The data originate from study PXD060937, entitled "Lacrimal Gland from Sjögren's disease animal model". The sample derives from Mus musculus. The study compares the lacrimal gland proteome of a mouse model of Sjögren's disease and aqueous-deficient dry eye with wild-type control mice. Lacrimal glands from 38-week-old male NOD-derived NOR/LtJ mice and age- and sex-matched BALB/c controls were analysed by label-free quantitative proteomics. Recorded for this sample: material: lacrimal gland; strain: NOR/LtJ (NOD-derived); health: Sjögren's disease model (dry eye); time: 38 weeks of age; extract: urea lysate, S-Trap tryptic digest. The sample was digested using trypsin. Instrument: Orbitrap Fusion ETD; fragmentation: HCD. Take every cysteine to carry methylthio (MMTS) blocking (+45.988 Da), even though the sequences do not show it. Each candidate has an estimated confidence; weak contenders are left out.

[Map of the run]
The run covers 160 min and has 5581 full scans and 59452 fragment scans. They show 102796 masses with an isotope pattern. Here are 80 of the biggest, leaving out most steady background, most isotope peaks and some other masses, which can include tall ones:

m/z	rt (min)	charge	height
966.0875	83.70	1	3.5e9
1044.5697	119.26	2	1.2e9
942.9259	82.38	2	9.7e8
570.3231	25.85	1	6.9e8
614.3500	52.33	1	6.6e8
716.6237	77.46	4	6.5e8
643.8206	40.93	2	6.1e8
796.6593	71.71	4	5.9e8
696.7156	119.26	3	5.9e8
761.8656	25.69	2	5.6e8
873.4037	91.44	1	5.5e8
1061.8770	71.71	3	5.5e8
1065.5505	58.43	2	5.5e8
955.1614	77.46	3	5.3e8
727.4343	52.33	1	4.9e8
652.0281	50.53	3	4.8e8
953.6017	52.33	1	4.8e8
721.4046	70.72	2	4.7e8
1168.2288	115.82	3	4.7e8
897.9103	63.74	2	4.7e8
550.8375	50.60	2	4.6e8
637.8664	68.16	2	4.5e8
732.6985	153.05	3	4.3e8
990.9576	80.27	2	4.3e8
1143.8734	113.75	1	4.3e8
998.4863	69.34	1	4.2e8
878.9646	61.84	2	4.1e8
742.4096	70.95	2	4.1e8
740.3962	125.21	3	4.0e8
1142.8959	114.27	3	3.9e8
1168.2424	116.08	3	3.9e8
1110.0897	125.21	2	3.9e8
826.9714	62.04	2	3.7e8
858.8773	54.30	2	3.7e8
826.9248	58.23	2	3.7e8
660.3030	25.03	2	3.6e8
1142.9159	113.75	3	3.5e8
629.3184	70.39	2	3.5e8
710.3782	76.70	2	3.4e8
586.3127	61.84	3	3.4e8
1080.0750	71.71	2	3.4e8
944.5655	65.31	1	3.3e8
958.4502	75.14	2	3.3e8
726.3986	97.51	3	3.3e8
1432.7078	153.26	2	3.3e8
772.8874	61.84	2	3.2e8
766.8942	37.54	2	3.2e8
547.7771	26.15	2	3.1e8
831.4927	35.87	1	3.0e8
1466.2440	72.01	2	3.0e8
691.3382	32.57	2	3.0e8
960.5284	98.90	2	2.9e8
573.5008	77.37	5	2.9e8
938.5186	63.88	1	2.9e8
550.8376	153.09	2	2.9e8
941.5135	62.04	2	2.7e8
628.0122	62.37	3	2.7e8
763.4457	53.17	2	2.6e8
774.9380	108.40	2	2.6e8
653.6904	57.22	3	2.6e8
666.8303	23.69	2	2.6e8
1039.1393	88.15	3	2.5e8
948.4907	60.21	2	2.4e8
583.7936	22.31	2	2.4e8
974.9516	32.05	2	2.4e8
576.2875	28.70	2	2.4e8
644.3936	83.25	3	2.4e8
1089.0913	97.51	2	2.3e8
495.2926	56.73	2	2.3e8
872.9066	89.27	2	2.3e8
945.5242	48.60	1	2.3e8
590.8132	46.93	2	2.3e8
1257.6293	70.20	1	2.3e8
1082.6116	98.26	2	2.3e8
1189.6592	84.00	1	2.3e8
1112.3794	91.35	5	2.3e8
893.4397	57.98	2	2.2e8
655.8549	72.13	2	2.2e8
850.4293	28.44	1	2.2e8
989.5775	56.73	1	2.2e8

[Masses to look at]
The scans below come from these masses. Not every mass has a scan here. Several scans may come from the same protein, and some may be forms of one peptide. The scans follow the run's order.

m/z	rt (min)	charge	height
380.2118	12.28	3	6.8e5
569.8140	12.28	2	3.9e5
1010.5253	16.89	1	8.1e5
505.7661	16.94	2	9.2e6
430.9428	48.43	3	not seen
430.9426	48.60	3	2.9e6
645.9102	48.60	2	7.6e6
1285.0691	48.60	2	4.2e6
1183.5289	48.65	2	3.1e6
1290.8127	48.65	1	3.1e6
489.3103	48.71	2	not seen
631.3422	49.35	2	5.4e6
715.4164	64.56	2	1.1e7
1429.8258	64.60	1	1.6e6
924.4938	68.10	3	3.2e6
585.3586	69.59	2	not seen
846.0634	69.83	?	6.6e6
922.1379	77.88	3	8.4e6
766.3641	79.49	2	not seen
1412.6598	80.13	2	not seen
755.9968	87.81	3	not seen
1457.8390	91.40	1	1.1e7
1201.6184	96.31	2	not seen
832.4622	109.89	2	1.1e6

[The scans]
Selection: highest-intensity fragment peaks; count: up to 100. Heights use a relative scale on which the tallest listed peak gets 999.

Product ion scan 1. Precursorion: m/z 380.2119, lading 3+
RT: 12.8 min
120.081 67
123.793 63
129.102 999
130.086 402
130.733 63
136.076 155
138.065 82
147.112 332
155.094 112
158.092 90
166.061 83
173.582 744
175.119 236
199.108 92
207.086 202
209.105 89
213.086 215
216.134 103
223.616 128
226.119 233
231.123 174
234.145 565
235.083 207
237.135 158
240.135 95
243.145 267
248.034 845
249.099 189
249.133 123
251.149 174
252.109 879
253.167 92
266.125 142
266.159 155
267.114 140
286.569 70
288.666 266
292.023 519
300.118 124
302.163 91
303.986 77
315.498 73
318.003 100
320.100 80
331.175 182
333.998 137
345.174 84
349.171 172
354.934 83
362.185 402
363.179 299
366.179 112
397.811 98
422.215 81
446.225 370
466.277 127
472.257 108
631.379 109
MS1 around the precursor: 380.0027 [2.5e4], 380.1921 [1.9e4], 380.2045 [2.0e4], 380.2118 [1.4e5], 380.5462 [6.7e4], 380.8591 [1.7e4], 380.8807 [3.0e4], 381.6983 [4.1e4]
Likeliest peptide: KHVTLNPDSK [0.99]
Protein: Lipase (Lipo1, F6WYC8)
Peak assignments: {"y1-H2O+": 129.102, "y2+": 234.145, "y1-NH3+": 130.086, "y4+": 446.225, "y1+": 147.112, "y3+": 349.171, "b2+": 266.159, "y4++": 223.616, "b4+": 466.277, "b2-NH3+": 249.133, "y2-H2O+": 216.134}

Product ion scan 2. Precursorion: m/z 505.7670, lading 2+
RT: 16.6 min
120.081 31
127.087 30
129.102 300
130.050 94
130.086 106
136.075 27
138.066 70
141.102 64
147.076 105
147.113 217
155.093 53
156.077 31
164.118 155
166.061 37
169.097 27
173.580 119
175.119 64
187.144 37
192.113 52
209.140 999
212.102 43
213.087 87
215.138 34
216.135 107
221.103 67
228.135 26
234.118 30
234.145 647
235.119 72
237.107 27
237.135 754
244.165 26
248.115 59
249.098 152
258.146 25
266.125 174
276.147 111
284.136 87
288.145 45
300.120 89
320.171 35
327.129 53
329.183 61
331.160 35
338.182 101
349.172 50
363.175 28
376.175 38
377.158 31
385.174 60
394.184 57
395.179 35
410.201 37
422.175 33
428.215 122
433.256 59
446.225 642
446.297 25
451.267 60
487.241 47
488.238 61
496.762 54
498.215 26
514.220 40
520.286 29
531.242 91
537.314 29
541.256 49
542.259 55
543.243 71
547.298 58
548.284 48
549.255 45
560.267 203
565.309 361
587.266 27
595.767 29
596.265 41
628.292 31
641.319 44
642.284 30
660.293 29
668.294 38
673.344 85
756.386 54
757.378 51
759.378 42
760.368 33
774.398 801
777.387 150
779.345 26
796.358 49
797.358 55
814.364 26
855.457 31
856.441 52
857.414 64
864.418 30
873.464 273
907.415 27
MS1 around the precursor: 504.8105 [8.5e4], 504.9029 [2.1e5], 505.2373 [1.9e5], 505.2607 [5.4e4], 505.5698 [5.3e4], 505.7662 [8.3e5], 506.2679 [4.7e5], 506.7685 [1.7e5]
Against scan 1, the neutral mass is about 128.09 Da lighter. The peaks in common include scan 1's y1+, y2+, y3+ and y4+. Moved by the same mass: scan 1's b4+ to 338.182 (b3+ here).
Likeliest peptide: HVTLNPDSK [0.99]
Protein: Lipase (Lipo1, F6WYC8)
Peak assignments: {"a2+": 209.140, "y7+": 774.398, "b2+": 237.135, "y2+": 234.145, "y4+": 446.225, "b5+": 565.309, "y1-H2O+": 129.102, "y8+": 873.464, "y1+": 147.113, "y5+": 560.267, "b7+": 777.387, "y4-H2O+": 428.215, "y2-H2O+": 216.135, "y1-NH3+": 130.086, "b3+": 338.182, "internal PDS": 300.120, "internal PD": 213.087, "y5-NH3+": 543.243, "internal TLN": 329.183, "b4+": 451.267, "b4-H2O+": 433.256, "b5-H2O+": 547.298, "y5-H2O+": 542.259, "y7-H2O+": 756.386, "parent-H2O++": 496.762, "internal NPD": 327.129, "y8-NH3+": 856.441, "y7-NH3+": 757.378, "y3+": 349.172, "b5-NH3+": 548.284, "internal NP": 212.102, "b7-H2O+": 759.378, "internal TL-CO": 187.144, "b3-H2O+": 320.171, "y3-H2O+": 331.160, "internal TL": 215.138, "b7-NH3+": 760.368, "y8-H2O+": 855.457, "b8+": 864.418, "a5+": 537.314, "internal LN": 228.135}

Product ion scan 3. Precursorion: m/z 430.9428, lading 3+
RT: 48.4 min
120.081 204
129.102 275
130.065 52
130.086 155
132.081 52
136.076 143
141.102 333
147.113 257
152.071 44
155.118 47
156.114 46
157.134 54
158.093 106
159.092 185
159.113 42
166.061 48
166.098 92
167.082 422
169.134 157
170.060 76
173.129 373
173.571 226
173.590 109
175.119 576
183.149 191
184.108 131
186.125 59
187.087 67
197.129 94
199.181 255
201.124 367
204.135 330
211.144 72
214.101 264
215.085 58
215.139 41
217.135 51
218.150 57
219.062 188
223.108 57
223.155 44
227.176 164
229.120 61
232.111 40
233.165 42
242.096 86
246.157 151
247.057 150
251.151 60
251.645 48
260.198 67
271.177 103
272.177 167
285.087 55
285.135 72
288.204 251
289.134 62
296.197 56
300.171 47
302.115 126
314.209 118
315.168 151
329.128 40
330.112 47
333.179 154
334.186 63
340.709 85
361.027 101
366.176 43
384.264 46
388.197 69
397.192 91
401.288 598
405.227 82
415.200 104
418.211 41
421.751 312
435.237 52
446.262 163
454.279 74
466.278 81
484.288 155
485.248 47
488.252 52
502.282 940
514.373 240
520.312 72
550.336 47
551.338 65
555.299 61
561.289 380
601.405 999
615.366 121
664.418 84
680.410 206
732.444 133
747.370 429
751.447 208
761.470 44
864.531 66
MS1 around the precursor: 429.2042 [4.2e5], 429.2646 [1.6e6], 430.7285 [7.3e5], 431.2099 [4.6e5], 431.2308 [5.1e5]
Likeliest peptide: LSILIAPVHTVK [0.90]
Protein: a variant or close relative of Lipase (Lipo1, F6WYC8)
Peak assignments: {"a2+": 173.129, "b2+": 201.124, "y1-H2O+": 129.102, "y1+": 147.113, "y7+": 751.447, "y6+": 680.410, "y1-NH3+": 130.086, "y4+": 484.288, "b3+": 314.209, "y6++": 340.709, "y4-H2O+": 466.278, "y8+": 864.531, "b3-H2O+": 296.197}

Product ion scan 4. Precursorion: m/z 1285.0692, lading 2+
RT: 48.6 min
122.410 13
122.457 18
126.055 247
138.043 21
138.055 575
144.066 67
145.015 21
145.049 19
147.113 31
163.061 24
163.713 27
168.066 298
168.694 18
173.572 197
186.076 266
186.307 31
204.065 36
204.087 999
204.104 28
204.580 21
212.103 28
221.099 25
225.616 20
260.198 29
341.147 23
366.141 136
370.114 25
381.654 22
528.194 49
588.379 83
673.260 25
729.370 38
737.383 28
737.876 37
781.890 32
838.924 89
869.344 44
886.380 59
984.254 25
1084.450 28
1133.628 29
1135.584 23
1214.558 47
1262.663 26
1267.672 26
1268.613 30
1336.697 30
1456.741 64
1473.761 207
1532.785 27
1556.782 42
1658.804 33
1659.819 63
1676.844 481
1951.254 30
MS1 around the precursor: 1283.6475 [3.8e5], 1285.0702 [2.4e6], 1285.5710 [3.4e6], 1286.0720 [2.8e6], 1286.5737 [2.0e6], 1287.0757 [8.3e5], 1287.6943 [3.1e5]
Likeliest peptide: NPESNMN[Glycan:HexNAc3Hex3]VSQIIK [0.90]
Protein: Lipase (Lipo1, F6WYC8)
Peak assignments: {"oxonium HexNAc": 204.087, "oxonium HexNAc fragment": 138.055, "Y1+": 1676.844, "oxonium HexNAc-2H2O": 168.066, "oxonium HexNAc-H2O": 186.076, "Y0+": 1473.761, "oxonium HexHexNAc": 366.141, "Y1++": 838.924, "y5+": 588.379, "oxonium HexNAc fragment": 144.066, "b8+": 886.380, "oxonium Hex2HexNAc": 528.194, "b11+": 1214.558, "b8-NH3+": 869.344, "y1+": 147.113, "y2+": 260.198, "Y0++": 737.383, "b10-NH3+": 1084.450, "b2+": 212.103, "y11+": 1262.663, "b6+": 673.260, "b3+": 341.147}

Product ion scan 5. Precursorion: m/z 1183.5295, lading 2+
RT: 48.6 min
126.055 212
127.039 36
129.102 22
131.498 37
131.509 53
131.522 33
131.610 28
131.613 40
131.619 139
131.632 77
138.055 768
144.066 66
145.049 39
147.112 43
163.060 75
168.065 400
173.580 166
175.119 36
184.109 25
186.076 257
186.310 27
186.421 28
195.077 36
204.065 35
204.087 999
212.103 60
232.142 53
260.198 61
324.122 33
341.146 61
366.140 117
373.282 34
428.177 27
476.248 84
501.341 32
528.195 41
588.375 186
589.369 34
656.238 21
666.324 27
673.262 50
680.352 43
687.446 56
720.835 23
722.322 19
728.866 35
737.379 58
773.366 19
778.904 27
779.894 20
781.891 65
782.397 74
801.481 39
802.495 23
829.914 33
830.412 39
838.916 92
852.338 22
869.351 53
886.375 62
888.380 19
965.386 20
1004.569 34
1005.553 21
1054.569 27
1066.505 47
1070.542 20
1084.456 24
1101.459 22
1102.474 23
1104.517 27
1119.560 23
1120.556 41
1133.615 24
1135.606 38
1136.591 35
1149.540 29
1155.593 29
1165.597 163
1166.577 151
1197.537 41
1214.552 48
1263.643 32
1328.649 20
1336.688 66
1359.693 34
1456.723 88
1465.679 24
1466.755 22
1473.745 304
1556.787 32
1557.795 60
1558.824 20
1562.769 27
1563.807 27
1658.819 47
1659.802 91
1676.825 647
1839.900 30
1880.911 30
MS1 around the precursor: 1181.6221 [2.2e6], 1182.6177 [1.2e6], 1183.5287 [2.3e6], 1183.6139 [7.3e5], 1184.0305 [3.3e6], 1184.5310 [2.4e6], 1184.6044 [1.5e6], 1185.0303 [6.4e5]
Likeliest peptide: NPESNMN[Glycan:HexNAc2Hex3]VSQIIK [0.90]
Protein: Lipase (Lipo1, F6WYC8)
Peak assignments: {"oxonium HexNAc": 204.087, "oxonium HexNAc fragment": 138.055, "Y1+": 1676.825, "oxonium HexNAc-2H2O": 168.065, "Y0+": 1473.745, "oxonium HexNAc-H2O": 186.076, "y5+": 588.375, "oxonium HexHexNAc": 366.140, "Y1++": 838.916, "oxonium HexNAc fragment": 144.066, "b8+": 886.375, "b3+": 341.146, "y2+": 260.198, "b2+": 212.103, "Y0++": 737.379, "y6+": 687.446, "b8-NH3+": 869.351, "b6+": 673.262, "b11+": 1214.552, "y12++": 680.352, "y1+": 147.112, "oxonium Hex2HexNAc": 528.195, "b11-NH3+": 1197.537, "y7+": 801.481, "b2-NH3+": 195.077, "y3+": 373.282, "y12+": 1359.693, "b3-NH3+": 324.122, "y4+": 501.341, "b4+": 428.177, "a2+": 184.109, "y10+": 1133.615, "b10+": 1101.459, "y1-H2O+": 129.102, "b6-NH3+": 656.238}

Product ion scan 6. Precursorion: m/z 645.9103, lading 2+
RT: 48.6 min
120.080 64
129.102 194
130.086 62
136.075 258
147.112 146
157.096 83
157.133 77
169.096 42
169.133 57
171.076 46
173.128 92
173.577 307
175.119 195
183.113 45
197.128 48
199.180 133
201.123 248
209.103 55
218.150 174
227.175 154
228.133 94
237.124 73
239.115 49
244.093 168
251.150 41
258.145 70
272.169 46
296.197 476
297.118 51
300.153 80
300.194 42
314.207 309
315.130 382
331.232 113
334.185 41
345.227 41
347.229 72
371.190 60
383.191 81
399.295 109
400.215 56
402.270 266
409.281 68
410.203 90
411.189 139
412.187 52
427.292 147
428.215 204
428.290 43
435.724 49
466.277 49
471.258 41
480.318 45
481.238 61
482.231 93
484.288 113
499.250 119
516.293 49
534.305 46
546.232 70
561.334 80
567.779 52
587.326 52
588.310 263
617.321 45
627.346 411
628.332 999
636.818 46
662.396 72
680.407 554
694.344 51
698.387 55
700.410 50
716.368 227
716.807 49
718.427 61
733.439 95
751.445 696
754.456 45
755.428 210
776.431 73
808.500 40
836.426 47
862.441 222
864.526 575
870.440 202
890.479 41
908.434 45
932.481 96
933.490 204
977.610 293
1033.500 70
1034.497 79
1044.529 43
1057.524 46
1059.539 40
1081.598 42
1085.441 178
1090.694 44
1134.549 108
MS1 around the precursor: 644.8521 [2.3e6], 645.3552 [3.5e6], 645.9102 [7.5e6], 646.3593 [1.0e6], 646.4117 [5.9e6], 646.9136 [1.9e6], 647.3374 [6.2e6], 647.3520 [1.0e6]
Same neutral mass as scan 3, in a different charge state and at about the same time. Shared peaks include that scan's b2+, b3+, y1+, y4+, y6+, y7+ and y8+.
Likeliest peptide: LSILIAPVHTVK [0.99]
Protein: a variant or close relative of Lipase (Lipo1, F6WYC8)
Peak assignments: {"y7+": 751.445, "y8+": 864.526, "y6+": 680.407, "b3-H2O+": 296.197, "b3+": 314.207, "y9+": 977.610, "b2+": 201.123, "y1-H2O+": 129.102, "b4+": 427.292, "y1+": 147.112, "y4+": 484.288, "a4+": 399.295, "y7-H2O+": 733.439, "a2+": 173.128, "y3+": 347.229, "y6-H2O+": 662.396, "b4-H2O+": 409.281, "y1-NH3+": 130.086, "y4-H2O+": 466.277, "internal PVHTV": 534.305, "b2-H2O+": 183.113, "y10+": 1090.694, "internal PVH": 334.185}

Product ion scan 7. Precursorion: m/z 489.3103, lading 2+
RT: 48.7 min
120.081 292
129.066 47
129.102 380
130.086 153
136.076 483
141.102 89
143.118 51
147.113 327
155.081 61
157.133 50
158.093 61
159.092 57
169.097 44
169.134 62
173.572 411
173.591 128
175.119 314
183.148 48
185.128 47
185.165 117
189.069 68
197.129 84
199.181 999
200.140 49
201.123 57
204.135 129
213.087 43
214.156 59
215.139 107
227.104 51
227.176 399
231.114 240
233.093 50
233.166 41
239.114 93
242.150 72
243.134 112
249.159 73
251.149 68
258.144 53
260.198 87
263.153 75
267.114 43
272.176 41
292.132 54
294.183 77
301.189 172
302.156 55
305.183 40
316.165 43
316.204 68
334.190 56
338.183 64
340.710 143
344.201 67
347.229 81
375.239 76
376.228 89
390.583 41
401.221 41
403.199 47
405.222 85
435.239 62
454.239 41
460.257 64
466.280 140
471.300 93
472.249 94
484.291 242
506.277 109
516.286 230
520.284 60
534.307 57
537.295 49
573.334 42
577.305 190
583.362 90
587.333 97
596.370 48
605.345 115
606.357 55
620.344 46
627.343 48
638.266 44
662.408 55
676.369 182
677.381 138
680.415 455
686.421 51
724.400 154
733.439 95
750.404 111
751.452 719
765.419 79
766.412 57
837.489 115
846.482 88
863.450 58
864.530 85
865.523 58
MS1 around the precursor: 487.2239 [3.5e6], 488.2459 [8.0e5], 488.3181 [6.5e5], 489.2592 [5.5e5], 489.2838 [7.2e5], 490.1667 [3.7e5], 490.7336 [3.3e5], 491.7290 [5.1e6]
Against scan 6, this peptide measures about 313.20 Da lighter. Recurring here: scan 6's y1+, y3+, y4+, y6+, y7+ and y8+.
Likeliest peptide: LIAPVHTVK [0.99]
Protein: a variant or close relative of Lipase (Lipo1, F6WYC8)
Peak assignments: {"a2+": 199.181, "y7+": 751.452, "y6+": 680.415, "b2+": 227.176, "y1-H2O+": 129.102, "y1+": 147.113, "y4+": 484.291, "y1-NH3+": 130.086, "y6++": 340.710, "y4-H2O+": 466.280, "y7-H2O+": 733.439, "y5+": 583.362, "y7++": 376.228, "y8+": 864.530, "y3+": 347.229, "b6++": 316.204, "internal VHT": 338.183, "internal PVHT": 435.239, "internal PVHTV": 534.307, "internal PVH": 334.190, "y6-H2O+": 662.408}

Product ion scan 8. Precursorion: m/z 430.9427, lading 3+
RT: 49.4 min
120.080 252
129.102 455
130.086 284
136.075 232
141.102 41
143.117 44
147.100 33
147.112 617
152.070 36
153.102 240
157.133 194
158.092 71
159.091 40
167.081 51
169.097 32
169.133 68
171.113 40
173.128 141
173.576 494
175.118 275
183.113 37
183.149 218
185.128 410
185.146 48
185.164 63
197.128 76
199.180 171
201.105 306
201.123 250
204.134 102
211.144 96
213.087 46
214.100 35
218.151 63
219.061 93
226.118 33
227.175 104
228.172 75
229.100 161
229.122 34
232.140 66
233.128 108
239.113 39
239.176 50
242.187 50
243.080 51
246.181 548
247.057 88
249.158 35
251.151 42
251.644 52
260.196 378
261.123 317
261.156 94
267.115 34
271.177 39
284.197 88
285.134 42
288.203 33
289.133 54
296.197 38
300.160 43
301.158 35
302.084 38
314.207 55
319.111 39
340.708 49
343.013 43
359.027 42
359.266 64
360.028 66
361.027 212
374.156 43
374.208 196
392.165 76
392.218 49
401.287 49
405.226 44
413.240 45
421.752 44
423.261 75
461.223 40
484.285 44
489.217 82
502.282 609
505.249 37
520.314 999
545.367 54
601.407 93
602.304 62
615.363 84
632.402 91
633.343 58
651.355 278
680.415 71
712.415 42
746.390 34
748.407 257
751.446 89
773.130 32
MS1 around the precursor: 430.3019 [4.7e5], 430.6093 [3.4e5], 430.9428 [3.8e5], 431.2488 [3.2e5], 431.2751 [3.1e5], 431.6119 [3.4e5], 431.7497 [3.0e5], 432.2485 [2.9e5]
The same neutral mass as scan 6, in a different charge state. Shared peaks include that scan's b2+, b3+, y1+, y4+, y6+ and y7+.
Likeliest peptide: LSILIAPVHTVK [0.99]
Protein: a variant or close relative of Lipase (Lipo1, F6WYC8)
Peak assignments: {"y1+": 147.112, "y2+": 246.181, "y1-H2O+": 129.102, "y1-NH3+": 130.086, "b2+": 201.123, "a2+": 173.128, "y7+": 751.446, "y2-H2O+": 228.172, "y6+": 680.415, "b3+": 314.207, "y6++": 340.708, "y4+": 484.285, "b3-H2O+": 296.197, "b2-H2O+": 183.113}
Probable co-eluting peptide: CPIPVMR, charge 2, m/z 431.21; its peaks: y1+ 175.118, b2+ 247.057, y3+ 405.226, y4+ 502.282, y5+ 615.363, y6+ 712.415

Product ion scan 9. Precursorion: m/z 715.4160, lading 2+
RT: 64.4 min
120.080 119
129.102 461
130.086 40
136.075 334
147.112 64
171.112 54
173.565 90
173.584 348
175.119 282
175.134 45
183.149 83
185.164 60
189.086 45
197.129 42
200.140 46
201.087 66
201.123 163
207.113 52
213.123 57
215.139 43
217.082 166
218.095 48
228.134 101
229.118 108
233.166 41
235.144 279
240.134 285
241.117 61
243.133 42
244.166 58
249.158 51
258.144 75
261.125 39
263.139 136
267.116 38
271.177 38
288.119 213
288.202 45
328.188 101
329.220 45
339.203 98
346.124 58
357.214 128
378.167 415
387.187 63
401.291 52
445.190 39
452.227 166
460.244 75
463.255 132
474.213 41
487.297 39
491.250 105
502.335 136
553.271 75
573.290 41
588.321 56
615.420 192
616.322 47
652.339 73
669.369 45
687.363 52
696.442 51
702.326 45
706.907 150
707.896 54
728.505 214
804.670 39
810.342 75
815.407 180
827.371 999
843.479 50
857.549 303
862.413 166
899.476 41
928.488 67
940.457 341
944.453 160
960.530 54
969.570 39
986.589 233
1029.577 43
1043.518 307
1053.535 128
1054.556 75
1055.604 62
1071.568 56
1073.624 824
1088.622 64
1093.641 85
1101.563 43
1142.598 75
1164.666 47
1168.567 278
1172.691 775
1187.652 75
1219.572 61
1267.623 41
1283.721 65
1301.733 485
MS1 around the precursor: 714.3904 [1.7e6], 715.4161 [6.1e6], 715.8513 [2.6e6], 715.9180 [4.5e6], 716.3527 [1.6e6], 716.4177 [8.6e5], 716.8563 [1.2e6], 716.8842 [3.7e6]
Likeliest peptide: KEVSEEILTILR [0.99]
Protein: a variant or close relative of Lipase (Lipo1, F6WYC8)
Peak assignments: {"y9+": 1073.624, "y10+": 1172.691, "y11+": 1301.733, "y7+": 857.549, "b2-H2O+": 240.134, "y1+": 175.119, "y8+": 986.589, "y6+": 728.505, "y5+": 615.420, "b7+": 815.407, "parent-NH3++": 706.907, "y4+": 502.335, "b3+": 357.214, "b3-H2O+": 339.203, "b2+": 258.144, "b8+": 928.488, "y11-H2O+": 1283.721, "y9-H2O+": 1055.604, "b2-NH3+": 241.117, "internal SEE": 346.124, "y3+": 401.291, "a3+": 329.220, "y2+": 288.202, "b6+": 702.326, "b5+": 573.290, "internal EVSE": 445.190, "y8-NH3+": 969.570, "y2-NH3+": 271.177}
Probable co-eluting peptide: YVDILPYDYNR, charge 2, m/z 715.85; its peaks: b2+ 263.139, b3+ 378.167, y3+ 452.227, b4+ 491.250, y6+ 827.371, y7+ 940.457, y8+ 1053.535, y9+ 1168.567

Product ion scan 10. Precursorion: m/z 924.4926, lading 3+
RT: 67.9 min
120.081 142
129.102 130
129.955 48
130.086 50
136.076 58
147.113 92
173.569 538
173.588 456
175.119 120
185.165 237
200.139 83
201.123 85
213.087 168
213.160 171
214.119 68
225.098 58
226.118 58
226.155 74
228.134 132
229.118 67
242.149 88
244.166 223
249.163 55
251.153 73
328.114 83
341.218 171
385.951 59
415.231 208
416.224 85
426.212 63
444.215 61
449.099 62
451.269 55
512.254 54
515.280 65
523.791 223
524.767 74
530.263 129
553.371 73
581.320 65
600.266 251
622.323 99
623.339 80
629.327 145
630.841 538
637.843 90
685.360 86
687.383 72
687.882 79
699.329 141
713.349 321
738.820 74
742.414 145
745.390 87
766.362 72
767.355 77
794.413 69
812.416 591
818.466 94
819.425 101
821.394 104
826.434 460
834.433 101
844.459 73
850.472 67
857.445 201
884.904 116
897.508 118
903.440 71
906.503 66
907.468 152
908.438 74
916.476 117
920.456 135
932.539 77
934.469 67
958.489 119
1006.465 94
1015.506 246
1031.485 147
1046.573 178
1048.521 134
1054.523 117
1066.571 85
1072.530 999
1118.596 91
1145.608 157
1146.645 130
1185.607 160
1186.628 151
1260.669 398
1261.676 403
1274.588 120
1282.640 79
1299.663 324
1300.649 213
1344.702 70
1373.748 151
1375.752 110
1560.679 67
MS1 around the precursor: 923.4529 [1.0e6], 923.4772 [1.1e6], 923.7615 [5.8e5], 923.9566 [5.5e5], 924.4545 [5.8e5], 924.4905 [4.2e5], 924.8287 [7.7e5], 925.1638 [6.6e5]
Likeliest peptide: VLQVLHQNNVDLVNIGGTDIVDGNPK [0.99]
Protein: Utrophin (Utrn, E9Q6R7)
Peak assignments: {"y11+": 1072.530, "b11++": 630.841, "b11+ isotope": 1261.676, "b11+": 1260.669, "y13+": 1299.663, "y10+": 1015.506, "a2+": 185.165, "y2+": 244.166, "b9++": 523.791, "y4+": 415.231, "y8+": 857.445, "b9+": 1046.573, "b2+": 213.160, "b3+": 341.218, "y12+": 1185.607, "b12+": 1373.748, "y6+": 629.327, "y7+": 742.414, "internal IGG": 228.134, "y1-H2O+": 129.102, "y5+": 530.263, "y9+": 958.489, "y11-H2O+": 1054.523, "b11-NH3++": 622.323, "y1+": 147.113, "b12++ isotope": 687.882, "y13-NH3+": 1282.640, "b8+": 932.539, "y2-H2O+": 226.155, "b5+": 553.371, "b12++": 687.383, "b15++": 850.472, "b9-NH3++": 515.280, "y5-H2O+": 512.254, "y1-NH3+": 130.086}

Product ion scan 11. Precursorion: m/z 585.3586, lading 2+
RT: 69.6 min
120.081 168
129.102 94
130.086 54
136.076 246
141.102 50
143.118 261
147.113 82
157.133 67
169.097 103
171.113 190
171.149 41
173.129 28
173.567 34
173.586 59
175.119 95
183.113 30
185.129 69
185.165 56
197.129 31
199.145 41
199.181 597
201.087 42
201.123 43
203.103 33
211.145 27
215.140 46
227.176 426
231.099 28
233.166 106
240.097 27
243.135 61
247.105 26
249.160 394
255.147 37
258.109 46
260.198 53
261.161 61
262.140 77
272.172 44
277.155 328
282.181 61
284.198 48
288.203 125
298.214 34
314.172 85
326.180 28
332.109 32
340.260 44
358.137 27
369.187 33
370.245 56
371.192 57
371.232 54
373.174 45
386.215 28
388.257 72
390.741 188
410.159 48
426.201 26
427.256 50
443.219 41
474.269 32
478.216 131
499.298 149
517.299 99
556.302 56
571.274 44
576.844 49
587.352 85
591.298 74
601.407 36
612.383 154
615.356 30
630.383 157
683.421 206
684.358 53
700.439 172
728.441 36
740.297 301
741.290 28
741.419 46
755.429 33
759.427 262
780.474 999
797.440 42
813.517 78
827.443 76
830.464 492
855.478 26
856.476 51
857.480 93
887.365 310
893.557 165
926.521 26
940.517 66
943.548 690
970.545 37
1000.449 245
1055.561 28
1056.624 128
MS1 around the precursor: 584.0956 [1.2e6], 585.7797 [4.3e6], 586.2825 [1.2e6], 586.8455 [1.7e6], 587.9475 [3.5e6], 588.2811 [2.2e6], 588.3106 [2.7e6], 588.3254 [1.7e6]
Likeliest peptide: no peptide assigned
Some peaks fit a peptide that may have been co-isolated: AVLFCLSEDK, charge 2, m/z 585.78; its peaks: y1+ 147.113, b2+ 171.113, y2+ 262.140, b3+ 284.198, y4+ 478.216, y5+ 591.298, y6+ 740.297, y7+ 887.365, y8+ 1000.449

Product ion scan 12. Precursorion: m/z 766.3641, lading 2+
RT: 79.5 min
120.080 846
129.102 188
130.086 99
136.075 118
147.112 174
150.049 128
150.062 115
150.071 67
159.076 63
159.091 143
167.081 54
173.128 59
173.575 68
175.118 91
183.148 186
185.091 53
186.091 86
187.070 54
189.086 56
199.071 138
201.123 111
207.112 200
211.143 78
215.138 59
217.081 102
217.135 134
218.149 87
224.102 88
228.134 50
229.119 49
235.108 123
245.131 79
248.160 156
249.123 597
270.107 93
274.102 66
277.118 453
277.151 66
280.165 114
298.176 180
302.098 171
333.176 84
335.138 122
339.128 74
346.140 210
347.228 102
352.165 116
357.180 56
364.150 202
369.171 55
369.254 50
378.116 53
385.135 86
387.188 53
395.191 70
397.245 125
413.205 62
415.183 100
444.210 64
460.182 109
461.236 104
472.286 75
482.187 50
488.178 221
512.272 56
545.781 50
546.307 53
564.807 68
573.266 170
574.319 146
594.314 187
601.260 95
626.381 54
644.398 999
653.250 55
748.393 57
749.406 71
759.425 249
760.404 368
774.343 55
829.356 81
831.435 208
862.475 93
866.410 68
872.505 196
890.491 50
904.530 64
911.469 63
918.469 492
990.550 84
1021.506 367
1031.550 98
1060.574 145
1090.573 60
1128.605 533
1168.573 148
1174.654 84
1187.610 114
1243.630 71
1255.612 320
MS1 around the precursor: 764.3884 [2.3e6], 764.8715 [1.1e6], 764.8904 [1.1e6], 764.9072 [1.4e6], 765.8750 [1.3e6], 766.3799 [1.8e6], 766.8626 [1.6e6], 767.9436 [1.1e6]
Likeliest peptide: FESFCLDPSLVTK [0.99]
Protein: Signal recognition particle subunit SRP68 (Srp68, Q8BMA6)
Peak assignments: {"y6+": 644.398, "imm F": 120.080, "a2+": 249.123, "b2+": 277.118, "y9+": 1021.506, "y11+": 1255.612, "y7+": 759.425, "b3-H2O+": 346.140, "b3+": 364.150, "y8+": 872.505, "y1-H2O+": 129.102, "internal PSL": 298.176, "y1+": 147.112, "y2+": 248.160, "y10+": 1168.573, "internal PSLV": 397.245, "internal PSL-H2O": 280.165, "y3+": 347.228, "y1-NH3+": 130.086, "internal LDPS": 413.205, "y6-H2O+": 626.381, "internal CLD": 378.116}

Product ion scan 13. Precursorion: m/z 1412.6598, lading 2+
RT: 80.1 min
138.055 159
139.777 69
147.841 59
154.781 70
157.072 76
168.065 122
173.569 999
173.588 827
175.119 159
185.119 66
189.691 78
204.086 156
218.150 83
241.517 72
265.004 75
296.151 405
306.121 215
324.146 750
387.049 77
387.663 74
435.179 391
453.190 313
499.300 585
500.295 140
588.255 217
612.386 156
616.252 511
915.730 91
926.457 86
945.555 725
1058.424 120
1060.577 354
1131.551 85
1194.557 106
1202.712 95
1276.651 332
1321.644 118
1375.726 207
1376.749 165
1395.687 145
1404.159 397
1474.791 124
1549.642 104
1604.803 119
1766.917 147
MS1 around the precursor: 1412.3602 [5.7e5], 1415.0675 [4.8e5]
Likeliest peptide: HWEYPSEEYEVVTDDGYILPINR [0.99]
Protein: Lipase (Lipo1, F6WYC8)
Peak assignments: {"b2+": 324.146, "y8+": 945.555, "y4+": 499.300, "b4+": 616.252, "a2+": 296.151, "parent-NH3++": 1404.159, "b3-H2O+": 435.179, "y9+": 1060.577, "y11+": 1276.651, "b3+": 453.190, "a4+": 588.255, "y12+": 1375.726, "y1+": 175.119, "y5+": 612.386, "y15+": 1766.917, "y13+": 1474.791, "b8+": 1058.424}

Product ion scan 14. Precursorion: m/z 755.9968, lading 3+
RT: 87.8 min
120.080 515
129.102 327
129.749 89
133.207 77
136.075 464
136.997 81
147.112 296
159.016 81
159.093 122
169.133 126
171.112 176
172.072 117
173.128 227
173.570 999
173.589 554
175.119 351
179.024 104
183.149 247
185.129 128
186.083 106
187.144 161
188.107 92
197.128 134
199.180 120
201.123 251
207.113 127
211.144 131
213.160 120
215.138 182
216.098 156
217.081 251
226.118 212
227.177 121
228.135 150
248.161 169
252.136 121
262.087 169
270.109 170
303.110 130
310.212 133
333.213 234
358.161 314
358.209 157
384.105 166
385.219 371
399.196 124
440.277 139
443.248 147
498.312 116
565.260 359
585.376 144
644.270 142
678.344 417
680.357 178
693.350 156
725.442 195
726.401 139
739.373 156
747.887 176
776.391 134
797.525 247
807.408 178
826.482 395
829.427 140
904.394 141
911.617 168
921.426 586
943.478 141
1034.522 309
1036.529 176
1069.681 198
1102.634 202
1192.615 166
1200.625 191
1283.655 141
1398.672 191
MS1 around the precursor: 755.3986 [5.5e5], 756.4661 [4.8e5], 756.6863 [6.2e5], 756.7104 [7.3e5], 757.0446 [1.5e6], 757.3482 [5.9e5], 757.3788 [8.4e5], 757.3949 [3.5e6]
Likeliest peptide: YCAYNIGDQSAINELMQMR [0.90]
Protein: Signal recognition particle subunit SRP68 (Srp68, Q8BMA6)
Peak assignments: {"y7+": 921.426, "imm Y": 136.075, "y5+": 678.344, "y4+": 565.260, "y1+": 175.119, "y8+": 1034.522, "b3+": 384.105, "y7-NH3+": 904.394}

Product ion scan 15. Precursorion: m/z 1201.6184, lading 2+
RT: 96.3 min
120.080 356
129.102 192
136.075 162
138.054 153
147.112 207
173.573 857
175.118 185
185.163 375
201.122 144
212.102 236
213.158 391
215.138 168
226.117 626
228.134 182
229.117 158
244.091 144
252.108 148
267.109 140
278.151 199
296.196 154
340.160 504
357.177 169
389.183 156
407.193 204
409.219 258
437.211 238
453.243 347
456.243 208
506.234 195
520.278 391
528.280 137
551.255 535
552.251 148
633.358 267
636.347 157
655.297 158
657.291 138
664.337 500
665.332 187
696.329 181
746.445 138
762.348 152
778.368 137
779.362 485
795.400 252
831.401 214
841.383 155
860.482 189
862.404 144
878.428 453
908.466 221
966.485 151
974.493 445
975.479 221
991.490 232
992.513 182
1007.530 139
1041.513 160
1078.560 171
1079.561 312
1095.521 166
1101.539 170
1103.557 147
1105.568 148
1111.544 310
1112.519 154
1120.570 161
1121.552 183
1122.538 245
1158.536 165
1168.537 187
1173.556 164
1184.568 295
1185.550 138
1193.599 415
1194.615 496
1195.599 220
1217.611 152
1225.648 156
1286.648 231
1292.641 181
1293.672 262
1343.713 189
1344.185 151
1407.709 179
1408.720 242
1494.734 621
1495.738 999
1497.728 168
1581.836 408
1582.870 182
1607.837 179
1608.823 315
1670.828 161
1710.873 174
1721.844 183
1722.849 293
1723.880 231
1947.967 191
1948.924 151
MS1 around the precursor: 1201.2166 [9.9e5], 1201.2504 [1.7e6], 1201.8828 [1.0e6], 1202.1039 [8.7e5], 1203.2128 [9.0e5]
Likeliest peptide: VLAGDPQNISDVDAFNLLLEMK [0.99]
Protein: TraB domain-containing protein (Trabd, Q99JY4)
Peak assignments: {"y13+ isotope": 1495.738, "y13+": 1494.734, "internal PQN": 340.160, "b7-NH3+": 664.337, "y10+": 1193.599, "b2+": 213.158, "y4+": 520.278, "a2+": 185.163, "imm F": 120.080, "internal PQNI": 453.243, "y15+ isotope": 1722.849, "y5+": 633.358, "b8+": 795.400, "y12+ isotope": 1408.720, "b9+": 908.466, "b5+": 456.243, "y1+": 147.112, "y3+": 407.193, "y2+": 278.151, "y1-H2O+": 129.102, "y7+": 860.482, "y15+": 1721.844, "y12+": 1407.709, "y14+": 1607.837, "internal LAGD": 357.177, "y20++": 1095.521, "internal PQNISD": 655.297, "y3-H2O+": 389.183, "internal AGD": 244.091, "y6+": 746.445, "b8-NH3+": 778.368}

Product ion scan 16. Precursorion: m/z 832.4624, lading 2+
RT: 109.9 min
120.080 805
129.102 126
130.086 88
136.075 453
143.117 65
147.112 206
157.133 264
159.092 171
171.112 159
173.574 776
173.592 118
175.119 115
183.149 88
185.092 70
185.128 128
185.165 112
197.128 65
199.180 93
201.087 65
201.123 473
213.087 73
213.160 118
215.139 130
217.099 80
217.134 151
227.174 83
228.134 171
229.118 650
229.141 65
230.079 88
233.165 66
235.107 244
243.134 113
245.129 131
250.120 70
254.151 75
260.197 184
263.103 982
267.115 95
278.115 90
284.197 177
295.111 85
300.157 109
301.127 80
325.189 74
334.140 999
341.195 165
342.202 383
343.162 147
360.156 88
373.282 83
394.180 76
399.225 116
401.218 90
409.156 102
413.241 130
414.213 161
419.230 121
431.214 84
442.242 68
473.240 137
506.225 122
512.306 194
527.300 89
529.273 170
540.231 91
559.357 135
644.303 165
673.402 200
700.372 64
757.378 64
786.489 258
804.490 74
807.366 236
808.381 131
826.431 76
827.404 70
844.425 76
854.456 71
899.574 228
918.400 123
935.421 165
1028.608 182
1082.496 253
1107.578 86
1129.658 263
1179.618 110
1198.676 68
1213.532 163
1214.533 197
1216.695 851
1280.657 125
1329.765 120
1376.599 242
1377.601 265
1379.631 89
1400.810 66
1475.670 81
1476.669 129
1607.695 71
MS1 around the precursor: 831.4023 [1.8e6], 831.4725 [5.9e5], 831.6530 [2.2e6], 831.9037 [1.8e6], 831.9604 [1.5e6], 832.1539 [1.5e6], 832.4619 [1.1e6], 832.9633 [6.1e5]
Likeliest peptide: FDAISTELLNWILK with an M+1 precursor [0.99]
Protein: Utrophin (Utrn, E9Q6R7)
Peak assignments: {"b3+": 334.140, "b2+": 263.103, "y10+": 1216.695, "imm F": 120.080, "y9+": 1129.658, "y6+": 786.489, "a2+": 235.107, "y7+": 899.574, "y1+": 147.112, "y5+": 673.402, "y2+": 260.197, "y8+": 1028.608, "imm W": 159.092, "internal LNW": 414.213, "y4+": 559.357, "y1-H2O+": 129.102, "y11+": 1329.765, "internal DAI": 300.157, "internal LLNW": 527.300, "y1-NH3+": 130.086, "internal ISTE": 431.214, "y3+": 373.282, "y10-H2O+": 1198.676, "y12+": 1400.810}

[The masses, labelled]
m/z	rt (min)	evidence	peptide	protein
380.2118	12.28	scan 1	KHVTLNPDSK	Lipo1
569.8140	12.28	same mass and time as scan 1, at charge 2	KHVTLNPDSK	Lipo1
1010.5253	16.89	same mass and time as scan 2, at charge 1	HVTLNPDSK	Lipo1
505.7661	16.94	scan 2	HVTLNPDSK	Lipo1
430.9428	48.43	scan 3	LSILIAPVHTVK	a variant or close relative of Lipo1
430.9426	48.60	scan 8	LSILIAPVHTVK	a variant or close relative of Lipo1
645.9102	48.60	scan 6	LSILIAPVHTVK	a variant or close relative of Lipo1
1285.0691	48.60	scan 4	NPESNMN[Glycan:HexNAc3Hex3]VSQIIK	Lipo1
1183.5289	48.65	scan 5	NPESNMN[Glycan:HexNAc2Hex3]VSQIIK	Lipo1
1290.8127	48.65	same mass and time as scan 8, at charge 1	LSILIAPVHTVK	a variant or close relative of Lipo1
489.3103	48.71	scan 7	LIAPVHTVK	a variant or close relative of Lipo1
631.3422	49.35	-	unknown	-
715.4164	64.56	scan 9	KEVSEEILTILR	a variant or close relative of Lipo1
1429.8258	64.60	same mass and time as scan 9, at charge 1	KEVSEEILTILR	a variant or close relative of Lipo1
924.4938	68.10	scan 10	VLQVLHQNNVDLVNIGGTDIVDGNPK	Utrn
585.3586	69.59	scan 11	unknown	-
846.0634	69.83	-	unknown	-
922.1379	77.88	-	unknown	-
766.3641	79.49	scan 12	FESFCLDPSLVTK	Srp68
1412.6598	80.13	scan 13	HWEYPSEEYEVVTDDGYILPINR	Lipo1
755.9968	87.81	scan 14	YCAYNIGDQSAINELMQMR	Srp68
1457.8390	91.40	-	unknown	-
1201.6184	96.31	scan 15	VLAGDPQNISDVDAFNLLLEMK	Trabd
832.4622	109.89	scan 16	FDAISTELLNWILK with an M+1 precursor	Utrn

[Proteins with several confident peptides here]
- Scans 1, 2, 3, 4, 5, 6, 7, 8, 9 and 13: 7 peptides of Lipase (Lipo1, F6WYC8) or of its close relatives.
- Scans 10 and 16: 2 peptides of Utrophin (Utrn, E9Q6R7). These scans cover residues 96-121 and 692-705 of its 3430 residues.
- Scans 12 and 14: 2 peptides of Signal recognition particle subunit SRP68 (Srp68, Q8BMA6). These scans cover residues 245-263 and 556-568 of its 625 residues.